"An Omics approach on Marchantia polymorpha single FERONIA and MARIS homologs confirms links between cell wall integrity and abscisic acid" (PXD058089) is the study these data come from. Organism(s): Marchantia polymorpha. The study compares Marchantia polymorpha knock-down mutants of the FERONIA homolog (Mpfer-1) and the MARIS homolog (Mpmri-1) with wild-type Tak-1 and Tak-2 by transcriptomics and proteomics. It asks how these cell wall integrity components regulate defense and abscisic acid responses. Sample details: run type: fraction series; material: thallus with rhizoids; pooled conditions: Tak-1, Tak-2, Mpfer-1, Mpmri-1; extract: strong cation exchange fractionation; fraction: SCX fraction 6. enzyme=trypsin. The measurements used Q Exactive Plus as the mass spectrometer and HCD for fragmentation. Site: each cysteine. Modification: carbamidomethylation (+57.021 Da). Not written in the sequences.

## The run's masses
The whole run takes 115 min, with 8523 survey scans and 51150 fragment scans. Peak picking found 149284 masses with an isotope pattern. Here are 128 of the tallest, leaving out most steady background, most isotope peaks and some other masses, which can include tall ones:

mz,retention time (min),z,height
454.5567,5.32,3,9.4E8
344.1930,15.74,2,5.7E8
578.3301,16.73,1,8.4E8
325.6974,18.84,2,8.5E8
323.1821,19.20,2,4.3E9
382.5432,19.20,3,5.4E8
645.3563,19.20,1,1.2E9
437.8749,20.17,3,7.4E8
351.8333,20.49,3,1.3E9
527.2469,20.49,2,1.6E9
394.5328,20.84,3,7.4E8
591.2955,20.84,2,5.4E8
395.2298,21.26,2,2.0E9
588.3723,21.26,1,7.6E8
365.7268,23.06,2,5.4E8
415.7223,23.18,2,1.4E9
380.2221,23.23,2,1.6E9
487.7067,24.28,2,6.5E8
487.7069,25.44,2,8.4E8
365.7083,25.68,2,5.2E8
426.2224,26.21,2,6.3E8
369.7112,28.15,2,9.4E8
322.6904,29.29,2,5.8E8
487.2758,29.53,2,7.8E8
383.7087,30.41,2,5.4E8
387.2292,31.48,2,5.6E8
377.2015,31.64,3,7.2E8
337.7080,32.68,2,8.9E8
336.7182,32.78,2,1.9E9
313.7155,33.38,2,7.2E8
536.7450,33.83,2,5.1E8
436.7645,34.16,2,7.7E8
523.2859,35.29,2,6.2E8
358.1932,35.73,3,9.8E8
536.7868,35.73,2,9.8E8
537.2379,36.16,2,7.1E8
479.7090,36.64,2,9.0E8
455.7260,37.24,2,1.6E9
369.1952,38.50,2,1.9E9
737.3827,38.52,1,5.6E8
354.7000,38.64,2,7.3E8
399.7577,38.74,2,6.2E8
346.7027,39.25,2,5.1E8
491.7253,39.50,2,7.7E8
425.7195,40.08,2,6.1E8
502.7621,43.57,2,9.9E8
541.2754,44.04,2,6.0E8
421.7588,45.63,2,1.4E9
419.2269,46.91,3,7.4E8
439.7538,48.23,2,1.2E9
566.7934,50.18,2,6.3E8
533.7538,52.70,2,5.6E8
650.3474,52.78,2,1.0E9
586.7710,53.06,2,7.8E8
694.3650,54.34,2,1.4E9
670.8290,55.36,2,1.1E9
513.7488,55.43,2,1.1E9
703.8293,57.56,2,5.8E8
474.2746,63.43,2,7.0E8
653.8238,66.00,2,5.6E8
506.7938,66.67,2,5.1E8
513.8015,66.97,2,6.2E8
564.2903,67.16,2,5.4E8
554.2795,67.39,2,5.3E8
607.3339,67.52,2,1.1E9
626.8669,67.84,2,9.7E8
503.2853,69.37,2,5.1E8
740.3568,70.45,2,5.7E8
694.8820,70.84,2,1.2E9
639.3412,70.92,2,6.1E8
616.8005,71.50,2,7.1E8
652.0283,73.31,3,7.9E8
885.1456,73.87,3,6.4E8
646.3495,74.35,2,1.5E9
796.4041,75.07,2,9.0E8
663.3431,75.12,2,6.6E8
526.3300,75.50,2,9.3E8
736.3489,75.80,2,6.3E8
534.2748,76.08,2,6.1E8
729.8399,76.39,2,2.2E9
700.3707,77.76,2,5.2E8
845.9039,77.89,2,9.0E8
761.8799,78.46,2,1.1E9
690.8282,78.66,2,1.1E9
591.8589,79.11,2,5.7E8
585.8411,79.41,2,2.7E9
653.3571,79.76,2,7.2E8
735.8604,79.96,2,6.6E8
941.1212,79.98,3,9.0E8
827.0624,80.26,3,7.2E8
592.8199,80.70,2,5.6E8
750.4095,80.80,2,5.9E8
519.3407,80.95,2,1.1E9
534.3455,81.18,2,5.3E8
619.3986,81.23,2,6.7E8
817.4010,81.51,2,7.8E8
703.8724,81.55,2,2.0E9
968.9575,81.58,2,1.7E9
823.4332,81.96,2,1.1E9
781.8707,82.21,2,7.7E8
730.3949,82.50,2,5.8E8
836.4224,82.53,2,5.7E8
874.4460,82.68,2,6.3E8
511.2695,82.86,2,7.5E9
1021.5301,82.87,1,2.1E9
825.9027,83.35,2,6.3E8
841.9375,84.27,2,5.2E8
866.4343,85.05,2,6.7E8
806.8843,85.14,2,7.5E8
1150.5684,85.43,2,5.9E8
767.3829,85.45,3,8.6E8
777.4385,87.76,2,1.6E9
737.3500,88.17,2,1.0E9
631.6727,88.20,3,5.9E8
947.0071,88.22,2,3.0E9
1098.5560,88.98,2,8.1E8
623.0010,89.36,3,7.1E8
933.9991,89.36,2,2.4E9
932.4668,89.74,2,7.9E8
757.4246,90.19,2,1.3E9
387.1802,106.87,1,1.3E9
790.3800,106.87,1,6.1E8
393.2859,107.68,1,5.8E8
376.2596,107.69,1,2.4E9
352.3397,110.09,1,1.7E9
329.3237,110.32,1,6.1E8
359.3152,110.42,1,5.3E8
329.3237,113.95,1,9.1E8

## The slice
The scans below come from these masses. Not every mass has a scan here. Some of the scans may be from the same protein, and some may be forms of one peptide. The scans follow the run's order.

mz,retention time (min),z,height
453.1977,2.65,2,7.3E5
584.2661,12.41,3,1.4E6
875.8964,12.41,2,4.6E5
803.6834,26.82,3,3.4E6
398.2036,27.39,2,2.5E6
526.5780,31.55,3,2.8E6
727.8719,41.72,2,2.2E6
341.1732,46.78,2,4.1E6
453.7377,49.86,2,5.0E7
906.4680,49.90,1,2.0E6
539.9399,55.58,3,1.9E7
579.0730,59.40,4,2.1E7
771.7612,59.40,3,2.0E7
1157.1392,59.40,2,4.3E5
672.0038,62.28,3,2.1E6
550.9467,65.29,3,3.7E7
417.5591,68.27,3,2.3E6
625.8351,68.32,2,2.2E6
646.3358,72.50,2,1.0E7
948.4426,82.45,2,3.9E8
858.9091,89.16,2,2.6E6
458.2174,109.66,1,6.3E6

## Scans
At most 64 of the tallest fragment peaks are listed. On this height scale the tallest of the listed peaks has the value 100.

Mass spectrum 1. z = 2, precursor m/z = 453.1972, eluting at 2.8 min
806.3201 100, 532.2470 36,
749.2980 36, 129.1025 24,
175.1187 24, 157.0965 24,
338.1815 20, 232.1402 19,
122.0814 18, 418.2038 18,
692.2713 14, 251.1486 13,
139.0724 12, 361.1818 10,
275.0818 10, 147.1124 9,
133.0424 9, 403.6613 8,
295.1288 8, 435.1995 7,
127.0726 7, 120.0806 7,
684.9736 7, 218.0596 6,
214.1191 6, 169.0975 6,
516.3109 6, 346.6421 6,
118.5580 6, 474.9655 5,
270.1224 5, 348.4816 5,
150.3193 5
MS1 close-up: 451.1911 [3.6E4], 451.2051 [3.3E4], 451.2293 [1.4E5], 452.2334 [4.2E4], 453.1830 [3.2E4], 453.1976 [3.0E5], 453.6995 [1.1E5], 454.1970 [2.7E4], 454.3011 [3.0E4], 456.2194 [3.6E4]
Rank 1: VGGCNGEGR, 99%
Protein: Uncharacterized protein (AXG93_1024s1090, A0A176VPW9)
Peak labels: 129.1025 [a2]; 133.0424 [imm. C(cam)]; 157.0965 [b2]; 175.1187 [y1]; 214.1191 [b3]; 218.0596 [int GC]; 232.1402 [y2]; 275.0818 [int CN]; 346.6421 [y6^2]; 361.1818 [y3]; 403.6613 [y8^2]; 418.2038 [y4]; 532.2470 [y5]; 692.2713 [y6]; 749.2980 [y7]; 806.3201 [y8]

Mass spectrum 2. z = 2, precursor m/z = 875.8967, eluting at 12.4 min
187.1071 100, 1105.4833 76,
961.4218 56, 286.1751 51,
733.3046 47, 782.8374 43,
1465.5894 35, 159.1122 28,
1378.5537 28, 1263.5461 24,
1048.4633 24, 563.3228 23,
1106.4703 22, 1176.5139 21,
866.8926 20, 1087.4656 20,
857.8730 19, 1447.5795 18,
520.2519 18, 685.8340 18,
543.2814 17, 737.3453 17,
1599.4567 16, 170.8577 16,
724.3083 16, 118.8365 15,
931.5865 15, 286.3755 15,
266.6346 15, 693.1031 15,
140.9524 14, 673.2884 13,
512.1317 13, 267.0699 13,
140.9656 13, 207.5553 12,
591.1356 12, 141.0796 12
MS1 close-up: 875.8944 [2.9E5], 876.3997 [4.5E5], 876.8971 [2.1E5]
Rank 1: SVVSDSAGSSGSSNGHTSK, 90%
Protein: RING-type E3 ubiquitin transferase (AXG93_3943s1300, A0A176WCU7)
Peak labels: 159.1122 [a2]; 187.1071 [b2]; 286.1751 [b3]; 724.3083 [y16-H2O^2]; 733.3046 [y16^2]; 782.8374 [y17^2]; 866.8926 [parent-H2O^2]; 961.4218 [y10]; 1048.4633 [y11]; 1087.4656 [y12-H2O]; 1105.4833 [y12]; 1176.5139 [y13]; 1263.5461 [y14]; 1378.5537 [y15]; 1447.5795 [y16-H2O]; 1465.5894 [y16]

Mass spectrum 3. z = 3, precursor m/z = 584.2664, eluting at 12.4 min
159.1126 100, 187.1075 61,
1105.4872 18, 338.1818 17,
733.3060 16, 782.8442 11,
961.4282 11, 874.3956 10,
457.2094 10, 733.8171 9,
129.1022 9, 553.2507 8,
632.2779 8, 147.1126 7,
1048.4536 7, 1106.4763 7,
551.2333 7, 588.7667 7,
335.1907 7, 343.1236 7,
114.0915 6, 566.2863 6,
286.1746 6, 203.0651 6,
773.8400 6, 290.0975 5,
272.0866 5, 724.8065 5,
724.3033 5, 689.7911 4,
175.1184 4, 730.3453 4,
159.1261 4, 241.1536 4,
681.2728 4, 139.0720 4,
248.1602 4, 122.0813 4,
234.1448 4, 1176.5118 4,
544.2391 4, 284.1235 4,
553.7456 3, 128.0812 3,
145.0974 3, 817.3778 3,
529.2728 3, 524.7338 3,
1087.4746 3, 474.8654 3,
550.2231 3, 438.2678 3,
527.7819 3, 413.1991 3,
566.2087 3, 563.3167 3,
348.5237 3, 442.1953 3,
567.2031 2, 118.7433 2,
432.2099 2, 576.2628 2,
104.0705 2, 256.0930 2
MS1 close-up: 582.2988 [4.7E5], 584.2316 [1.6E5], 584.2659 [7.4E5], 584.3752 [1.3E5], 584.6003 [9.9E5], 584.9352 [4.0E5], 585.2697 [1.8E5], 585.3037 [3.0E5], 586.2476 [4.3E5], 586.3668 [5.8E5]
Same neutral mass as scan 2, at another charge and at about the same time. Shared peaks include that scan's b2, b3, y10, y11, y12, y13, y16^2 and y17^2.
Rank 1: SVVSDSAGSSGSSNGHTSK, 99%
Protein: RING-type E3 ubiquitin transferase (AXG93_3943s1300, A0A176WCU7)
Peak labels: 129.1022 [y1-H2O]; 147.1126 [y1]; 159.1126 [a2]; 187.1075 [b2]; 203.0651 [int SD]; 234.1448 [y2]; 272.0866 [int SDS-H2O]; 286.1746 [b3]; 290.0975 [int SDS]; 335.1907 [y3]; 524.7338 [y11^2]; 529.2728 [y5]; 544.2391 [y12-H2O^2]; 553.2507 [y12^2]; 588.7667 [y13^2]; 632.2779 [y14^2]; 681.2728 [y15-NH3^2]; 689.7911 [y15^2]; 724.3033 [y16-H2O^2]; 724.8065 [y16-NH3^2]; 730.3453 [y7]; 733.3060 [y16^2]; 773.8400 [y17-H2O^2]; 782.8442 [y17^2]; 817.3778 [y8]; 874.3956 [y9]; 961.4282 [y10]; 1048.4536 [y11]; 1087.4746 [y12-H2O]; 1105.4872 [y12]; 1176.5118 [y13]

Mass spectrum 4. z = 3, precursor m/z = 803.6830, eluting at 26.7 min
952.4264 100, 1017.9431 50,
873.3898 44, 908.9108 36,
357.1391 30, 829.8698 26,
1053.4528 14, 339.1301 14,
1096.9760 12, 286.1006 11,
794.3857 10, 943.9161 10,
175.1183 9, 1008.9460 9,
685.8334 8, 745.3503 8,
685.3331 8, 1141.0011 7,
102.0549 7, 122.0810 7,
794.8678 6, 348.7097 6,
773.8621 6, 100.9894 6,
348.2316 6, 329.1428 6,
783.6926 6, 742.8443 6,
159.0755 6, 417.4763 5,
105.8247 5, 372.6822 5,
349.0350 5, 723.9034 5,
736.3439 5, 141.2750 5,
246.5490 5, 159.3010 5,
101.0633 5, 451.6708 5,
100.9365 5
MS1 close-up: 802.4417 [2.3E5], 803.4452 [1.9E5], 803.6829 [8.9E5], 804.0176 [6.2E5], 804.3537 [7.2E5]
Rank 1: ESSAMSASSSDRPGSNNPQAGSER, 90%
Protein: RING-type E3 ubiquitin transferase (AXG93_3943s1300, A0A176WCU7)
Peak labels: 102.0549 [a1]; 159.0755 [int SA]; 175.1183 [y1]; 286.1006 [b3-H2O]; 357.1391 [b4-H2O]; 372.6822 [y7^2]; 685.3331 [y13^2]; 685.8334 [y13^2 13C]; 742.8443 [y14^2]; 829.8698 [y16^2]; 873.3898 [y17^2]; 908.9108 [y18^2]; 943.9161 [y19-NH3^2]; 952.4264 [y19^2]; 1008.9460 [y20-H2O^2]; 1017.9431 [y20^2]; 1053.4528 [b22^2]; 1096.9760 [y22^2]

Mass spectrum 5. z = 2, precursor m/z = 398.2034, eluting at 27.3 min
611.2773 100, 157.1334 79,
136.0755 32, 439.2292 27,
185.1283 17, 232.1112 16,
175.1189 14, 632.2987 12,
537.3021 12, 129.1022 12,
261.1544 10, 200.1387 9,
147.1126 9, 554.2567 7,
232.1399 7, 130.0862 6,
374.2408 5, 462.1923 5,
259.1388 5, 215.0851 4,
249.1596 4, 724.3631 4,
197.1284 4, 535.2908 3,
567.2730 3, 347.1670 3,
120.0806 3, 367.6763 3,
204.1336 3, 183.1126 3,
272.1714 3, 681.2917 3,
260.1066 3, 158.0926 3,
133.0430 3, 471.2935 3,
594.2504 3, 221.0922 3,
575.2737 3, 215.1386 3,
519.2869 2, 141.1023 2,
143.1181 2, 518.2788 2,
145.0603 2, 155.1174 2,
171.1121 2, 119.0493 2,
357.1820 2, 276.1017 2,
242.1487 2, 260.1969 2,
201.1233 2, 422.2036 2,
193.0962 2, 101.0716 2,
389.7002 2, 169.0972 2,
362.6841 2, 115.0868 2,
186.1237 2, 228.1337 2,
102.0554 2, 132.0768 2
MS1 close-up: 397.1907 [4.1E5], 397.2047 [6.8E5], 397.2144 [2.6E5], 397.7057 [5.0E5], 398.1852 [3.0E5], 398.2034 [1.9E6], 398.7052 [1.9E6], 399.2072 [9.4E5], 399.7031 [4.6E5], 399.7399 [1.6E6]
Rank 1: ALGDYTR, 99%
Protein: RING-type E3 ubiquitin transferase (AXG93_3943s1300, A0A176WCU7)
Peak labels: 136.0755 [imm. Y]; 143.1181 [int LG-CO]; 157.1334 [a2]; 158.0926 [y1-NH3]; 171.1121 [int LG]; 175.1189 [y1]; 185.1283 [b2]; 242.1487 [b3]; 259.1388 [y2-NH3]; 362.6841 [y6^2]; 422.2036 [y3-NH3]; 439.2292 [y3]; 554.2567 [y4]; 594.2504 [y5-NH3]; 611.2773 [y5]; 724.3631 [y6]

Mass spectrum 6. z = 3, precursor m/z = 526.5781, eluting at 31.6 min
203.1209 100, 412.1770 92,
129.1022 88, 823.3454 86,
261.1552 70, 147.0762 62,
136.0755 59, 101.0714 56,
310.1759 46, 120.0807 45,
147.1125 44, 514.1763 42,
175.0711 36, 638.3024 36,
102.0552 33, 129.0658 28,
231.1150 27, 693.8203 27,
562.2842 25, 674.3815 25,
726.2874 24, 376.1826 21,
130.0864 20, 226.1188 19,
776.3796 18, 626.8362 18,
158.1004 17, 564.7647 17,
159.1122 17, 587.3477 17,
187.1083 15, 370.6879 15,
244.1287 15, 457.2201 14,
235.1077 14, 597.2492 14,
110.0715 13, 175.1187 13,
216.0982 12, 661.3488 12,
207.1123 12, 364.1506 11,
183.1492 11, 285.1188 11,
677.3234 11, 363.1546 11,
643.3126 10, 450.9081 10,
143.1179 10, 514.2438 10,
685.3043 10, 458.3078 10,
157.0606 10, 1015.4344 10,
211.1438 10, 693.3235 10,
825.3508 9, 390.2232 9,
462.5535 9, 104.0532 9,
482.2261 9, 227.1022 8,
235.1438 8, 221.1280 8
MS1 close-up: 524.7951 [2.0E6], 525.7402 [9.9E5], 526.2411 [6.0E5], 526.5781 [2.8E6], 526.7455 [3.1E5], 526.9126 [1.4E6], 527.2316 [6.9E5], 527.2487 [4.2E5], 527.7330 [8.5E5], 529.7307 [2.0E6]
Rank 1: SSQFTNHDVSVDNK, 99%
Protein: Elongator complex protein 5 (Mp_7g09690, A0AAF6BXV1)
Peak labels: 101.0714 [imm. Q]; 110.0715 [imm. H]; 120.0807 [imm. F]; 129.1022 [y1-H2O]; 130.0864 [y1-NH3]; 147.0762 [a2]; 147.1125 [y1]; 157.0606 [b2-H2O]; 175.0711 [b2]; 244.1287 [y2-NH3]; 261.1552 [y2]; 285.1188 [b3-H2O]; 376.1826 [y3]; 457.2201 [y8^2]; 514.2438 [y9^2]; 562.2842 [y5]; 564.7647 [y10^2]; 638.3024 [y11^2]; 661.3488 [y6]; 693.3235 [y12-H2O^2]; 693.8203 [y12-NH3^2]; 776.3796 [y7]

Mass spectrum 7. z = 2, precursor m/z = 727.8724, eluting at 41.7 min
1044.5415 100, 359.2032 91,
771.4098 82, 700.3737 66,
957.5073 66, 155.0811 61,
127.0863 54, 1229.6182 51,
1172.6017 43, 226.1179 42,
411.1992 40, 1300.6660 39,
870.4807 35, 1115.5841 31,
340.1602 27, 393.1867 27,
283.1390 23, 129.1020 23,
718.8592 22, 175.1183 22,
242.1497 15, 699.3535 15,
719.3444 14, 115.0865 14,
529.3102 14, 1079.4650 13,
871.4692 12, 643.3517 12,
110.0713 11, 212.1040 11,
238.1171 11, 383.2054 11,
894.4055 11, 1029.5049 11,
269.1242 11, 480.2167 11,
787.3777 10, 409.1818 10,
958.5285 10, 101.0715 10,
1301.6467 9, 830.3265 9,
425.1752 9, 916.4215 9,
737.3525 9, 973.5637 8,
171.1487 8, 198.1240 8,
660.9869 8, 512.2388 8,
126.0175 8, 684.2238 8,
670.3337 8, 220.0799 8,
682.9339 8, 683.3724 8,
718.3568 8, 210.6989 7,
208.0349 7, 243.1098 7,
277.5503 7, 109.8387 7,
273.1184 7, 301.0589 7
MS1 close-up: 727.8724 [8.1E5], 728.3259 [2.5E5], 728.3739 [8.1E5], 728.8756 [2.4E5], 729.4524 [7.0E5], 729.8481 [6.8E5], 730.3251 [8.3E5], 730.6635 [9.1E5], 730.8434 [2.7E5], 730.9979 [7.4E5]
Rank 1: GPAGGASSVAGNGLPSR, 99%
Protein: RING-type E3 ubiquitin transferase (AXG93_3943s1300, A0A176WCU7)
Peak labels: 127.0863 [a2]; 155.0811 [b2]; 175.1183 [y1]; 198.1240 [a3]; 226.1179 [b3]; 243.1098 [int AGN]; 273.1184 [int GGAS]; 283.1390 [b4]; 340.1602 [b5]; 359.2032 [y3]; 383.2054 [a6]; 393.1867 [b6-H2O]; 411.1992 [b6]; 480.2167 [b7-H2O]; 529.3102 [y5]; 643.3517 [y6]; 699.3535 [y16^2]; 700.3737 [y7]; 718.8592 [parent-H2O^2]; 737.3525 [b10-H2O]; 771.4098 [y8]; 870.4807 [y9]; 957.5073 [y10]; 1044.5415 [y11]; 1115.5841 [y12]; 1172.6017 [y13]; 1229.6182 [y14]; 1300.6660 [y15]

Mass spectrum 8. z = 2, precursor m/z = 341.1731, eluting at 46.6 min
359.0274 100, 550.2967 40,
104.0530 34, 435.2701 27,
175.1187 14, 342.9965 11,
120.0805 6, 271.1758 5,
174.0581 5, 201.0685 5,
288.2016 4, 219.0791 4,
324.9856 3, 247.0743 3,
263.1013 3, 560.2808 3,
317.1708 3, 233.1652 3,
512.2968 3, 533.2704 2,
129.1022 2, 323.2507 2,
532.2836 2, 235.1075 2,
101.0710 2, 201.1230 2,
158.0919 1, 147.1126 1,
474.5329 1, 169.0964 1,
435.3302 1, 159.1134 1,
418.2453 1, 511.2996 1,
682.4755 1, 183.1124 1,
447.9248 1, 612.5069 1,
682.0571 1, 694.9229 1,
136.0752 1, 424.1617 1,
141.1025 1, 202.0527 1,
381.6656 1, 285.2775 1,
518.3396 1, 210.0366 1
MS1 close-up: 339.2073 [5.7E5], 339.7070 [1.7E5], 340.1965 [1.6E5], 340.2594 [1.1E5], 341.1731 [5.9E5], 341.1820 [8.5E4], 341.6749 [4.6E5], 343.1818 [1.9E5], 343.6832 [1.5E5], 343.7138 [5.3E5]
Rank 1: unidentified

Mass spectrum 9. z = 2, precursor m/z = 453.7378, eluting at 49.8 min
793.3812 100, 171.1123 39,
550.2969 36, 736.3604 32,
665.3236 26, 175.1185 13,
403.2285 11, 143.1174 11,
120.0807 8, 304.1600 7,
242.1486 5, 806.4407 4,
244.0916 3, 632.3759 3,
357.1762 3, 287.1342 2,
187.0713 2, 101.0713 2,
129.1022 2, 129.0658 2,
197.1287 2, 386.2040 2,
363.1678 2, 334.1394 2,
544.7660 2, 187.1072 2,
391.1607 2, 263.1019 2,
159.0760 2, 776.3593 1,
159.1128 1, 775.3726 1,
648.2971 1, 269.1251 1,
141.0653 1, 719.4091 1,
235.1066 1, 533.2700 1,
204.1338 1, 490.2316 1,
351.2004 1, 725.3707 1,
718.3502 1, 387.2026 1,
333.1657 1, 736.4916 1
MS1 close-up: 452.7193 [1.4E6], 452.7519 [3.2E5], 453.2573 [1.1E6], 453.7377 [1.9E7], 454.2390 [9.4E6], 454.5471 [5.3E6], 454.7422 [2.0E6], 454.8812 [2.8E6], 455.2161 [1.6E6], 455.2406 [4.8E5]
Rank 1: LGADFVER, 99%
Protein: EF-hand domain-containing protein (Mp_5g20600, A0AAF6BKG3)
Peak labels: 101.0713 [int GA-CO]; 120.0807 [imm. F]; 129.0658 [int GA]; 143.1174 [a2]; 159.0760 [int AD-CO]; 171.1123 [b2]; 175.1185 [y1]; 187.0713 [int AD]; 235.1066 [int DF-CO]; 242.1486 [b3]; 244.0916 [int GAD]; 263.1019 [int DF]; 287.1342 [y2-NH3]; 304.1600 [y2]; 333.1657 [y5^2]; 334.1394 [int ADF]; 357.1762 [b4]; 386.2040 [y3-NH3]; 391.1607 [int GADF]; 403.2285 [y3]; 533.2700 [y4-NH3]; 550.2969 [y4]; 648.2971 [y5-NH3]; 665.3236 [y5]; 718.3502 [y6-H2O]; 736.3604 [y6]; 775.3726 [y7-H2O]; 776.3593 [y7-NH3]; 793.3812 [y7]

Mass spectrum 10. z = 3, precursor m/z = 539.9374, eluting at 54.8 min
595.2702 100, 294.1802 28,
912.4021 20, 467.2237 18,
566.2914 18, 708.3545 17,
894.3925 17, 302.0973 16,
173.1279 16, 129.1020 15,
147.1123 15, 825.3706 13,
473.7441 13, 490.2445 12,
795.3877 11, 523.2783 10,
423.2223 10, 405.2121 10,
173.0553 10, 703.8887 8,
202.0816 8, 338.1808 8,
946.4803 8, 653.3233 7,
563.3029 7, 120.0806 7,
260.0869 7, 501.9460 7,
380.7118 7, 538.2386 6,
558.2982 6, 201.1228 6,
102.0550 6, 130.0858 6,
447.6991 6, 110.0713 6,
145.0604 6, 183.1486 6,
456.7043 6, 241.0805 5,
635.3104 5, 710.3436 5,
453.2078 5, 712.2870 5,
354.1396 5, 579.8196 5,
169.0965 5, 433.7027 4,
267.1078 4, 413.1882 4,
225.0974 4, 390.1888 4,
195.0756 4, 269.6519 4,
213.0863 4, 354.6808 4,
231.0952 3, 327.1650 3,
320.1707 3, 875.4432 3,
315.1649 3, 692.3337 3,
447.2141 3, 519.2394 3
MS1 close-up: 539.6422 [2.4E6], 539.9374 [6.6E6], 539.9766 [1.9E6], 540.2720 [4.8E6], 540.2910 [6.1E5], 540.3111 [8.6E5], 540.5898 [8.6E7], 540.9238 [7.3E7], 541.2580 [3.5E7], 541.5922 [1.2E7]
Rank 1: EESNLVADLKENEK, 90%
Protein: CRAL-TRIO domain-containing protein (AXG93_1838s1060, A0A176WI20)
Peak labels: 102.0550 [a1]; 129.1020 [y1-H2O]; 130.0858 [y1-NH3]; 147.1123 [y1]; 231.0952 [a2]; 241.0805 [b2-H2O]; 315.1649 [y5-H2O^2]; 380.7118 [y6^2]; 473.7441 [y8^2]; 519.2394 [y4]; 523.2783 [y9^2]; 579.8196 [y10^2]; 875.4432 [y7]; 946.4803 [y8]
Probably co-isolated: LSHEVSGDSLGDEFK/3 at m/z 540.59, with 201.1228 [b2]; 294.1802 [y2]; 338.1808 [b3]; 423.2223 [y3]; 467.2237 [b4]; 566.2914 [b5]; 595.2702 [y5]; 653.3233 [b6]; 708.3545 [y6]; 710.3436 [b7]; 795.3877 [y7]; 825.3706 [b8]; 912.4021 [b9]

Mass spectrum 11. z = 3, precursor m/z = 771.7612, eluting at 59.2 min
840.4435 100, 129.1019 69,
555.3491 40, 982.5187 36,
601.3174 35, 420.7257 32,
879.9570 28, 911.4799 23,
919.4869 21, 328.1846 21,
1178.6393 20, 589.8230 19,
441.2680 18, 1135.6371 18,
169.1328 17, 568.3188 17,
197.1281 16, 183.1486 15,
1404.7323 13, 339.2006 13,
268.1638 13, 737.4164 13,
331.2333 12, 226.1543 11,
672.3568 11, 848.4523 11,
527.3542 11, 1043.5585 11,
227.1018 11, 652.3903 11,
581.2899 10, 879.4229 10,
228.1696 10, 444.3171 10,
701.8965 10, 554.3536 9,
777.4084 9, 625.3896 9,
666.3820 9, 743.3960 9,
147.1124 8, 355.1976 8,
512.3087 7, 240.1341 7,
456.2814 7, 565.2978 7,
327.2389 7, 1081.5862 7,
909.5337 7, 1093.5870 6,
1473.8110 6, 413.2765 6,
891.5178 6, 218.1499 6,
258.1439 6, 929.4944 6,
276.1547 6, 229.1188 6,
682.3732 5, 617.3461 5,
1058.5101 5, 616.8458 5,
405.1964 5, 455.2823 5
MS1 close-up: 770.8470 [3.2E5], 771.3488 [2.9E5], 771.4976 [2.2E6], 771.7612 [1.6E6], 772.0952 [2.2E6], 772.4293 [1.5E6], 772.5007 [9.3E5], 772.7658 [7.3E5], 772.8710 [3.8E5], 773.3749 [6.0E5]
Rank 1: KVVEVPKEPEPVAAPAAPVEEK, 99%
Protein: CRAL-TRIO domain-containing protein (AXG93_1838s1060, A0A176WI20)
Peak labels: 129.1019 [y1-H2O]; 147.1124 [y1]; 169.1328 [int VP-CO]; 197.1281 [int VP]; 226.1543 [int PK]; 227.1018 [int EP]; 228.1696 [b2]; 229.1188 [int VE]; 240.1341 [int AAP]; 258.1439 [y2-H2O]; 268.1638 [int PVA]; 276.1547 [y2]; 327.2389 [b3]; 328.1846 [int VVE]; 339.2006 [int PVAA]; 355.1976 [int PKE]; 405.1964 [y3]; 420.7257 [y8^2]; 456.2814 [b4]; 527.3542 [a5]; 555.3491 [b5]; 565.2978 [int PEPVAA]; 568.3188 [b10^2]; 581.2899 [int PKEPE]; 589.8230 [y12^2]; 601.3174 [y5]; 616.8458 [b11^2]; 617.3461 [b11^2 13C]; 666.3820 [b12^2]; 672.3568 [y6]; 701.8965 [b13^2]; 737.4164 [b14^2]; 743.3960 [y7]; 840.4435 [y8]; 879.9570 [y17^2]; 891.5178 [b8-H2O]; 909.5337 [b8]; 911.4799 [y9]; 929.4944 [y18^2]; 982.5187 [y10]; 1043.5585 [y20^2]; 1081.5862 [y11]; 1135.6371 [b10]; 1178.6393 [y12]; 1404.7323 [y14]; 1473.8110 [b14]

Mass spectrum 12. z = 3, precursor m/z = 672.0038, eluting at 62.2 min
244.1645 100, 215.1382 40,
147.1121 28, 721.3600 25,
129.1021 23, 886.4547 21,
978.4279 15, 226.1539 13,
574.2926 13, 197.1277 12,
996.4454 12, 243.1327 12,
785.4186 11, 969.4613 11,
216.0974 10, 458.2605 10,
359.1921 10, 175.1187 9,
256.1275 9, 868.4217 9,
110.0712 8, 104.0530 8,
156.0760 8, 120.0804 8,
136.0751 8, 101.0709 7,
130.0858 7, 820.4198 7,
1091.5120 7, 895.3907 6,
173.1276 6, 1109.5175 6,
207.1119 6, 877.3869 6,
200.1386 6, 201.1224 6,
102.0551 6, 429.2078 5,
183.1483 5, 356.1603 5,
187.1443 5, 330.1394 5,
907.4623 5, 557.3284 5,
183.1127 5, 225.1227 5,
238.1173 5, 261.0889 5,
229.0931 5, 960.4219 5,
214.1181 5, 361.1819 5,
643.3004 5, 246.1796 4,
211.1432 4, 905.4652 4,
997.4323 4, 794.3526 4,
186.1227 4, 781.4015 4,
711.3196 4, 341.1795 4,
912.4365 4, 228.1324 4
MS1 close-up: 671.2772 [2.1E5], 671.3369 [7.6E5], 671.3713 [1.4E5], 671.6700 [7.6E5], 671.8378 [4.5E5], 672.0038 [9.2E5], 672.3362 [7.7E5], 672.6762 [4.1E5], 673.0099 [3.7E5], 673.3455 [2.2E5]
Rank 1: ELMEAHTTTITNNVVDPK with an M+1 precursor, 99%
Protein: RING-type E3 ubiquitin transferase (AXG93_3943s1300, A0A176WCU7)
Peak labels: 102.0551 [a1]; 104.0530 [imm. M]; 110.0712 [imm. H]; 129.1021 [y1-H2O]; 130.0858 [y1-NH3]; 147.1121 [y1]; 186.1227 [int NV-CO]; 214.1181 [int NV]; 215.1382 [a2]; 216.0974 [int TN]; 225.1227 [b2-H2O]; 226.1539 [y2-H2O]; 229.0931 [int NN]; 243.1327 [b2]; 244.1645 [y2]; 261.0889 [int ME]; 330.1394 [int TNN]; 341.1795 [y3-H2O]; 356.1603 [b6^2]; 359.1921 [y3]; 429.2078 [int TNNV]; 458.2605 [y4]; 557.3284 [y5]; 711.3196 [b6]; 785.4186 [y7]; 794.3526 [b7-H2O]; 820.4198 [y15^2]; 886.4547 [y8]; 895.3907 [b8-H2O]; 996.4454 [b9-H2O]; 1109.5175 [b10-H2O]

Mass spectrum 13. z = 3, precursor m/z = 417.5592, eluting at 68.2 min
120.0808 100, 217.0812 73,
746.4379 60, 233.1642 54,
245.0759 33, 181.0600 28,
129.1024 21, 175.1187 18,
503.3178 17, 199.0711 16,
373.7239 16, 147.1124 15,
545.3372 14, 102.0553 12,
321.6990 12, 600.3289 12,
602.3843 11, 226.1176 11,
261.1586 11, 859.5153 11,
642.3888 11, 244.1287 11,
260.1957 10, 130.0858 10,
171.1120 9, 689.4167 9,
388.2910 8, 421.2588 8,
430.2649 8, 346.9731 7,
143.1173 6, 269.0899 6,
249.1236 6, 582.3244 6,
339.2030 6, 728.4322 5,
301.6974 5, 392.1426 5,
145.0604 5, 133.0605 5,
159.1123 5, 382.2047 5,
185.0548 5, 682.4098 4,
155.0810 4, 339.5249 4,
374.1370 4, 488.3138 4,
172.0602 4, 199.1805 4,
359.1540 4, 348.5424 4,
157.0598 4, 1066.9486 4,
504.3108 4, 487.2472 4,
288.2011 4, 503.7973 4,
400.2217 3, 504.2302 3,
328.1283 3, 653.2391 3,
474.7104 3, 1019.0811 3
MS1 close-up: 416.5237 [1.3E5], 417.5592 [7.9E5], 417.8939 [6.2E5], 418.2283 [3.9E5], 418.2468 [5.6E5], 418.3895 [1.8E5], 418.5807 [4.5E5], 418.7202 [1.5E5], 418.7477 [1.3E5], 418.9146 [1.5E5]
Rank 1: DEFLGSVDKLK, 99%
Protein: EF-hand domain-containing protein (Mp_5g20600, A0AAF6BKG3)
Peak labels: 102.0553 [imm. E]; 120.0808 [imm. F]; 129.1024 [y1-H2O]; 130.0858 [y1-NH3]; 143.1173 [int LG-CO]; 145.0604 [int GS]; 147.1124 [y1]; 171.1120 [int LG]; 217.0812 [a2]; 233.1642 [int FL-CO]; 244.1287 [int DK]; 245.0759 [b2]; 260.1957 [y2]; 261.1586 [int FL]; 301.6974 [y5^2]; 359.1540 [int GSVD]; 373.7239 [y7^2]; 374.1370 [b3-H2O]; 388.2910 [y3]; 392.1426 [b3]; 421.2588 [y8-H2O^2]; 430.2649 [y8^2]; 503.3178 [y4]; 503.7973 [y9^2]; 602.3843 [y5]; 689.4167 [y6]; 728.4322 [y7-H2O]; 746.4379 [y7]; 859.5153 [y8]

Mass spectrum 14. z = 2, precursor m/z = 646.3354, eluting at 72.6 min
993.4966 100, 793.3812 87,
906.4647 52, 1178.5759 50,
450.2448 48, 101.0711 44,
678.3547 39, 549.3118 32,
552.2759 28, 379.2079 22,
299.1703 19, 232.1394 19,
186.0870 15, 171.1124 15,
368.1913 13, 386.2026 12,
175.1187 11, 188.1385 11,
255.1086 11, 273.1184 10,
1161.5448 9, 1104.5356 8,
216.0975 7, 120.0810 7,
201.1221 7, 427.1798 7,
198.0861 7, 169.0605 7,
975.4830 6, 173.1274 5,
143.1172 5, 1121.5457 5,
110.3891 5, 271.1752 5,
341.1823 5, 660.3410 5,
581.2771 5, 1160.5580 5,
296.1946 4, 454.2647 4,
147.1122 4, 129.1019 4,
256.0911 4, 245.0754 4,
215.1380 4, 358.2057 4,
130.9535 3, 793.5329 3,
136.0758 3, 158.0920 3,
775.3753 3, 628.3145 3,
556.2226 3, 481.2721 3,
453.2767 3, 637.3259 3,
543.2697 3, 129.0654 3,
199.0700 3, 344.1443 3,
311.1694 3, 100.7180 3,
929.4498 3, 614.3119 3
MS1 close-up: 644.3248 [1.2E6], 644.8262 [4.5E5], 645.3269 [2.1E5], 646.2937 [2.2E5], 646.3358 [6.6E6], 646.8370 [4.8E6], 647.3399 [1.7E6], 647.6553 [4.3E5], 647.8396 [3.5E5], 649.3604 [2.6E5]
Rank 1: IGQSLDEVAFGR, 99%
Protein: Uncharacterized protein (AXG93_1024s1090, A0A176VPW9)
Peak labels: 101.0711 [imm. Q]; 120.0810 [imm. F]; 143.1172 [a2]; 158.0920 [y1-NH3]; 171.1124 [b2]; 173.1274 [int SL-CO]; 175.1187 [y1]; 186.0870 [int GQ]; 198.0861 [int QS-H2O]; 201.1221 [int SL]; 216.0975 [int QS]; 232.1394 [y2]; 245.0754 [int DE]; 255.1086 [int GQS-H2O]; 271.1752 [a3]; 273.1184 [int GQS]; 299.1703 [b3]; 344.1443 [int DEV]; 358.2057 [a4]; 368.1913 [b4-H2O]; 379.2079 [y3]; 386.2026 [b4]; 450.2448 [y4]; 481.2721 [b5-H2O]; 549.3118 [y5]; 552.2759 [y10-H2O^2]; 581.2771 [y11-NH3^2]; 614.3119 [b6]; 637.3259 [parent-H2O^2]; 660.3410 [y6-H2O]; 678.3547 [y6]; 775.3753 [y7-H2O]; 793.3812 [y7]; 906.4647 [y8]; 975.4830 [y9-H2O]; 993.4966 [y9]; 1104.5356 [y10-NH3]; 1121.5457 [y10]; 1160.5580 [y11-H2O]; 1161.5448 [y11-NH3]; 1178.5759 [y11]

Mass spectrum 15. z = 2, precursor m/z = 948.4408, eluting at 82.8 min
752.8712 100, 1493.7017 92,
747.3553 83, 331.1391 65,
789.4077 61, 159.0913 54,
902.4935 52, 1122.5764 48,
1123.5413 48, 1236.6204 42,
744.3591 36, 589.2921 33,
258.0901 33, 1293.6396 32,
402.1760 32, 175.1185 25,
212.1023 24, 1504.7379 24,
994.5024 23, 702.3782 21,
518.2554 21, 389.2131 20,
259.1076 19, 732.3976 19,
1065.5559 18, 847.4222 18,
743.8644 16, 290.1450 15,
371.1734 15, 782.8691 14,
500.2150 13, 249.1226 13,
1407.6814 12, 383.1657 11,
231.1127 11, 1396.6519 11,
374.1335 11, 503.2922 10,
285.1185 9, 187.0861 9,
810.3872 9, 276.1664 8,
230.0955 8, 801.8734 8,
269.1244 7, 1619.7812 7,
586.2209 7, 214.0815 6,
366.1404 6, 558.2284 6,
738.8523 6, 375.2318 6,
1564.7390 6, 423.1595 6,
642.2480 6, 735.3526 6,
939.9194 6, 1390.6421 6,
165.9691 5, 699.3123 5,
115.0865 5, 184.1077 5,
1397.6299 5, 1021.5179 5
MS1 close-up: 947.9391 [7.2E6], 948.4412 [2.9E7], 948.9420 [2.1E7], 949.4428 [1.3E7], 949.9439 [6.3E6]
Rank 1: EFDPNGNGYLSLAEVDR, 99%
Protein: EF-hand domain-containing protein (Mp_5g20600, A0AAF6BKG3)
Peak labels: 175.1185 [y1]; 184.1077 [int PN-CO]; 212.1023 [int PN]; 249.1226 [a2]; 259.1076 [b2-H2O]; 269.1244 [int PNG]; 290.1450 [y2]; 374.1335 [b3-H2O]; 383.1657 [int PNGN]; 389.2131 [y3]; 518.2554 [y4]; 589.2921 [y5]; 642.2480 [b6-H2O]; 702.3782 [y6]; 743.8644 [y14-H2O^2]; 744.3591 [y14-NH3^2]; 752.8712 [y14^2]; 789.4077 [y7]; 801.8734 [y15-NH3^2]; 810.3872 [y15^2]; 902.4935 [y8]; 939.9194 [parent-NH3^2]; 1065.5559 [y9]; 1122.5764 [y10]; 1236.6204 [y11]; 1293.6396 [y12]; 1407.6814 [y13]; 1504.7379 [y14]
Probably co-isolated: SGWAPCIEFDTQGAVTR/2 at m/z 947.94, with 276.1664 [y2]; 331.1391 [b3]; 375.2318 [y3]; 402.1760 [b4]; 503.2922 [y5]; 732.3976 [y7]; 847.4222 [y8]; 1123.5413 [y10]; 1396.6519 [y12]; 1493.7017 [y13]; 1564.7390 [y14]

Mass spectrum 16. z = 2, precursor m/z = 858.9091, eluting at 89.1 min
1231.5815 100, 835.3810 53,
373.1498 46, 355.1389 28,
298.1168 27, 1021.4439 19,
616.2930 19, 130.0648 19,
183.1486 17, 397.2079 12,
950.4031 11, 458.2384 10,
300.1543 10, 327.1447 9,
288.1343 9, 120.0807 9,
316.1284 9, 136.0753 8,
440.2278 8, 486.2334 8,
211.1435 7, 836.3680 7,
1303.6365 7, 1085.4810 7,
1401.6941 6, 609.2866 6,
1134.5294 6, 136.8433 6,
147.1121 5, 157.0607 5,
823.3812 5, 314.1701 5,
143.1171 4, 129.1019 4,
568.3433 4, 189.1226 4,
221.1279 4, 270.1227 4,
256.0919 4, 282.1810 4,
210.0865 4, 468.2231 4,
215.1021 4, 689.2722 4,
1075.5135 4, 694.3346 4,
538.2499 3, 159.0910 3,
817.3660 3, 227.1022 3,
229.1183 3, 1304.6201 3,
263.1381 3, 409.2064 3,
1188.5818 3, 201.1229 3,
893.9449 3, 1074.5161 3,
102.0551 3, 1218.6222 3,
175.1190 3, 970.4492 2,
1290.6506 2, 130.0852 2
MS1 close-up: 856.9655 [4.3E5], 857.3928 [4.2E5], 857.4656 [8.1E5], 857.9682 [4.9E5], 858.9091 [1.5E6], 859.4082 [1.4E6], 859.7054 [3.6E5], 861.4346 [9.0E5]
Rank 1: EWGLPIADPEAEFDK, 99%
Protein: EF-hand domain-containing protein (Mp_5g20600, A0AAF6BKG3)
Peak labels: 102.0551 [a1]; 120.0807 [imm. F]; 129.1019 [y1-H2O]; 130.0852 [y1-NH3]; 147.1121 [y1]; 159.0910 [imm. W]; 183.1486 [int LP-CO]; 211.1435 [int LP]; 227.1022 [int PE]; 282.1810 [int PIA]; 288.1343 [a2]; 298.1168 [b2-H2O]; 300.1543 [int IAD]; 316.1284 [b2]; 355.1389 [b3-H2O]; 373.1498 [b3]; 397.2079 [int PIAD]; 409.2064 [y3]; 458.2384 [a4]; 468.2231 [b4-H2O]; 486.2334 [b4]; 538.2499 [y4]; 609.2866 [y5]; 616.2930 [y11^2]; 689.2722 [int PEAEFD]; 817.3660 [y7-H2O]; 835.3810 [y7]; 950.4031 [y8]; 1021.4439 [y9]; 1134.5294 [y10]; 1231.5815 [y11]; 1401.6941 [y13]

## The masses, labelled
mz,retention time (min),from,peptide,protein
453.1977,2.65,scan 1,VGGCNGEGR,Uncharacterized protein (A0A176VPW9)
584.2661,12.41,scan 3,SVVSDSAGSSGSSNGHTSK,RING-type E3 ubiquitin transferase (A0A176WCU7)
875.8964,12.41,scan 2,SVVSDSAGSSGSSNGHTSK,RING-type E3 ubiquitin transferase (A0A176WCU7)
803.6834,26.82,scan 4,ESSAMSASSSDRPGSNNPQAGSER,RING-type E3 ubiquitin transferase (A0A176WCU7)
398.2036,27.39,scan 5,ALGDYTR,RING-type E3 ubiquitin transferase (A0A176WCU7)
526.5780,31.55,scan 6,SSQFTNHDVSVDNK,Elongator complex protein 5 (A0AAF6BXV1)
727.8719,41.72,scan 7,GPAGGASSVAGNGLPSR,RING-type E3 ubiquitin transferase (A0A176WCU7)
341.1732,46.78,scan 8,not assigned,-
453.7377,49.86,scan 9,LGADFVER,EF-hand domain-containing protein (A0AAF6BKG3)
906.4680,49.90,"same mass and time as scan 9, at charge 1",LGADFVER,EF-hand domain-containing protein (A0AAF6BKG3)
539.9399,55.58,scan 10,EESNLVADLKENEK,CRAL-TRIO domain-containing protein (A0A176WI20)
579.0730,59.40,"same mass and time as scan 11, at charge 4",KVVEVPKEPEPVAAPAAPVEEK,CRAL-TRIO domain-containing protein (A0A176WI20)
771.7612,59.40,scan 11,KVVEVPKEPEPVAAPAAPVEEK,CRAL-TRIO domain-containing protein (A0A176WI20)
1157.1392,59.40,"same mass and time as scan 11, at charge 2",KVVEVPKEPEPVAAPAAPVEEK,CRAL-TRIO domain-containing protein (A0A176WI20)
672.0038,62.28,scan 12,ELMEAHTTTITNNVVDPK with an M+1 precursor,RING-type E3 ubiquitin transferase (A0A176WCU7)
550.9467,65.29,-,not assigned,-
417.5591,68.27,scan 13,DEFLGSVDKLK,EF-hand domain-containing protein (A0AAF6BKG3)
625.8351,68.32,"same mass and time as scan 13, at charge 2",DEFLGSVDKLK,EF-hand domain-containing protein (A0AAF6BKG3)
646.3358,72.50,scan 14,IGQSLDEVAFGR,Uncharacterized protein (A0A176VPW9)
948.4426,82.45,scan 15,EFDPNGNGYLSLAEVDR,EF-hand domain-containing protein (A0AAF6BKG3)
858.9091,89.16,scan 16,EWGLPIADPEAEFDK,EF-hand domain-containing protein (A0AAF6BKG3)
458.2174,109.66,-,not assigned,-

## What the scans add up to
- Scans 1 and 14: 2 peptides of Uncharacterized protein (AXG93_1024s1090, A0A176VPW9). These scans cover residues 100-108 and 143-154 of its 189 residues.
- Scans 2, 3, 4, 5, 7 and 12: 5 peptides of RING-type E3 ubiquitin transferase (AXG93_3943s1300, A0A176WCU7). These scans cover residues 57-63, 386-409, 584-600, 695-712 and 743-761 of its 982 residues.
- Scans 9, 13, 15 and 16: 4 peptides of EF-hand domain-containing protein (Mp_5g20600, A0AAF6BKG3). These scans cover residues 28-44, 79-86 and 120-145 of its 175 residues.
- Scans 10 and 11: 2 peptides of CRAL-TRIO domain-containing protein (AXG93_1838s1060, A0A176WI20). These scans cover residues 86-99 and 123-144 of its 666 residues.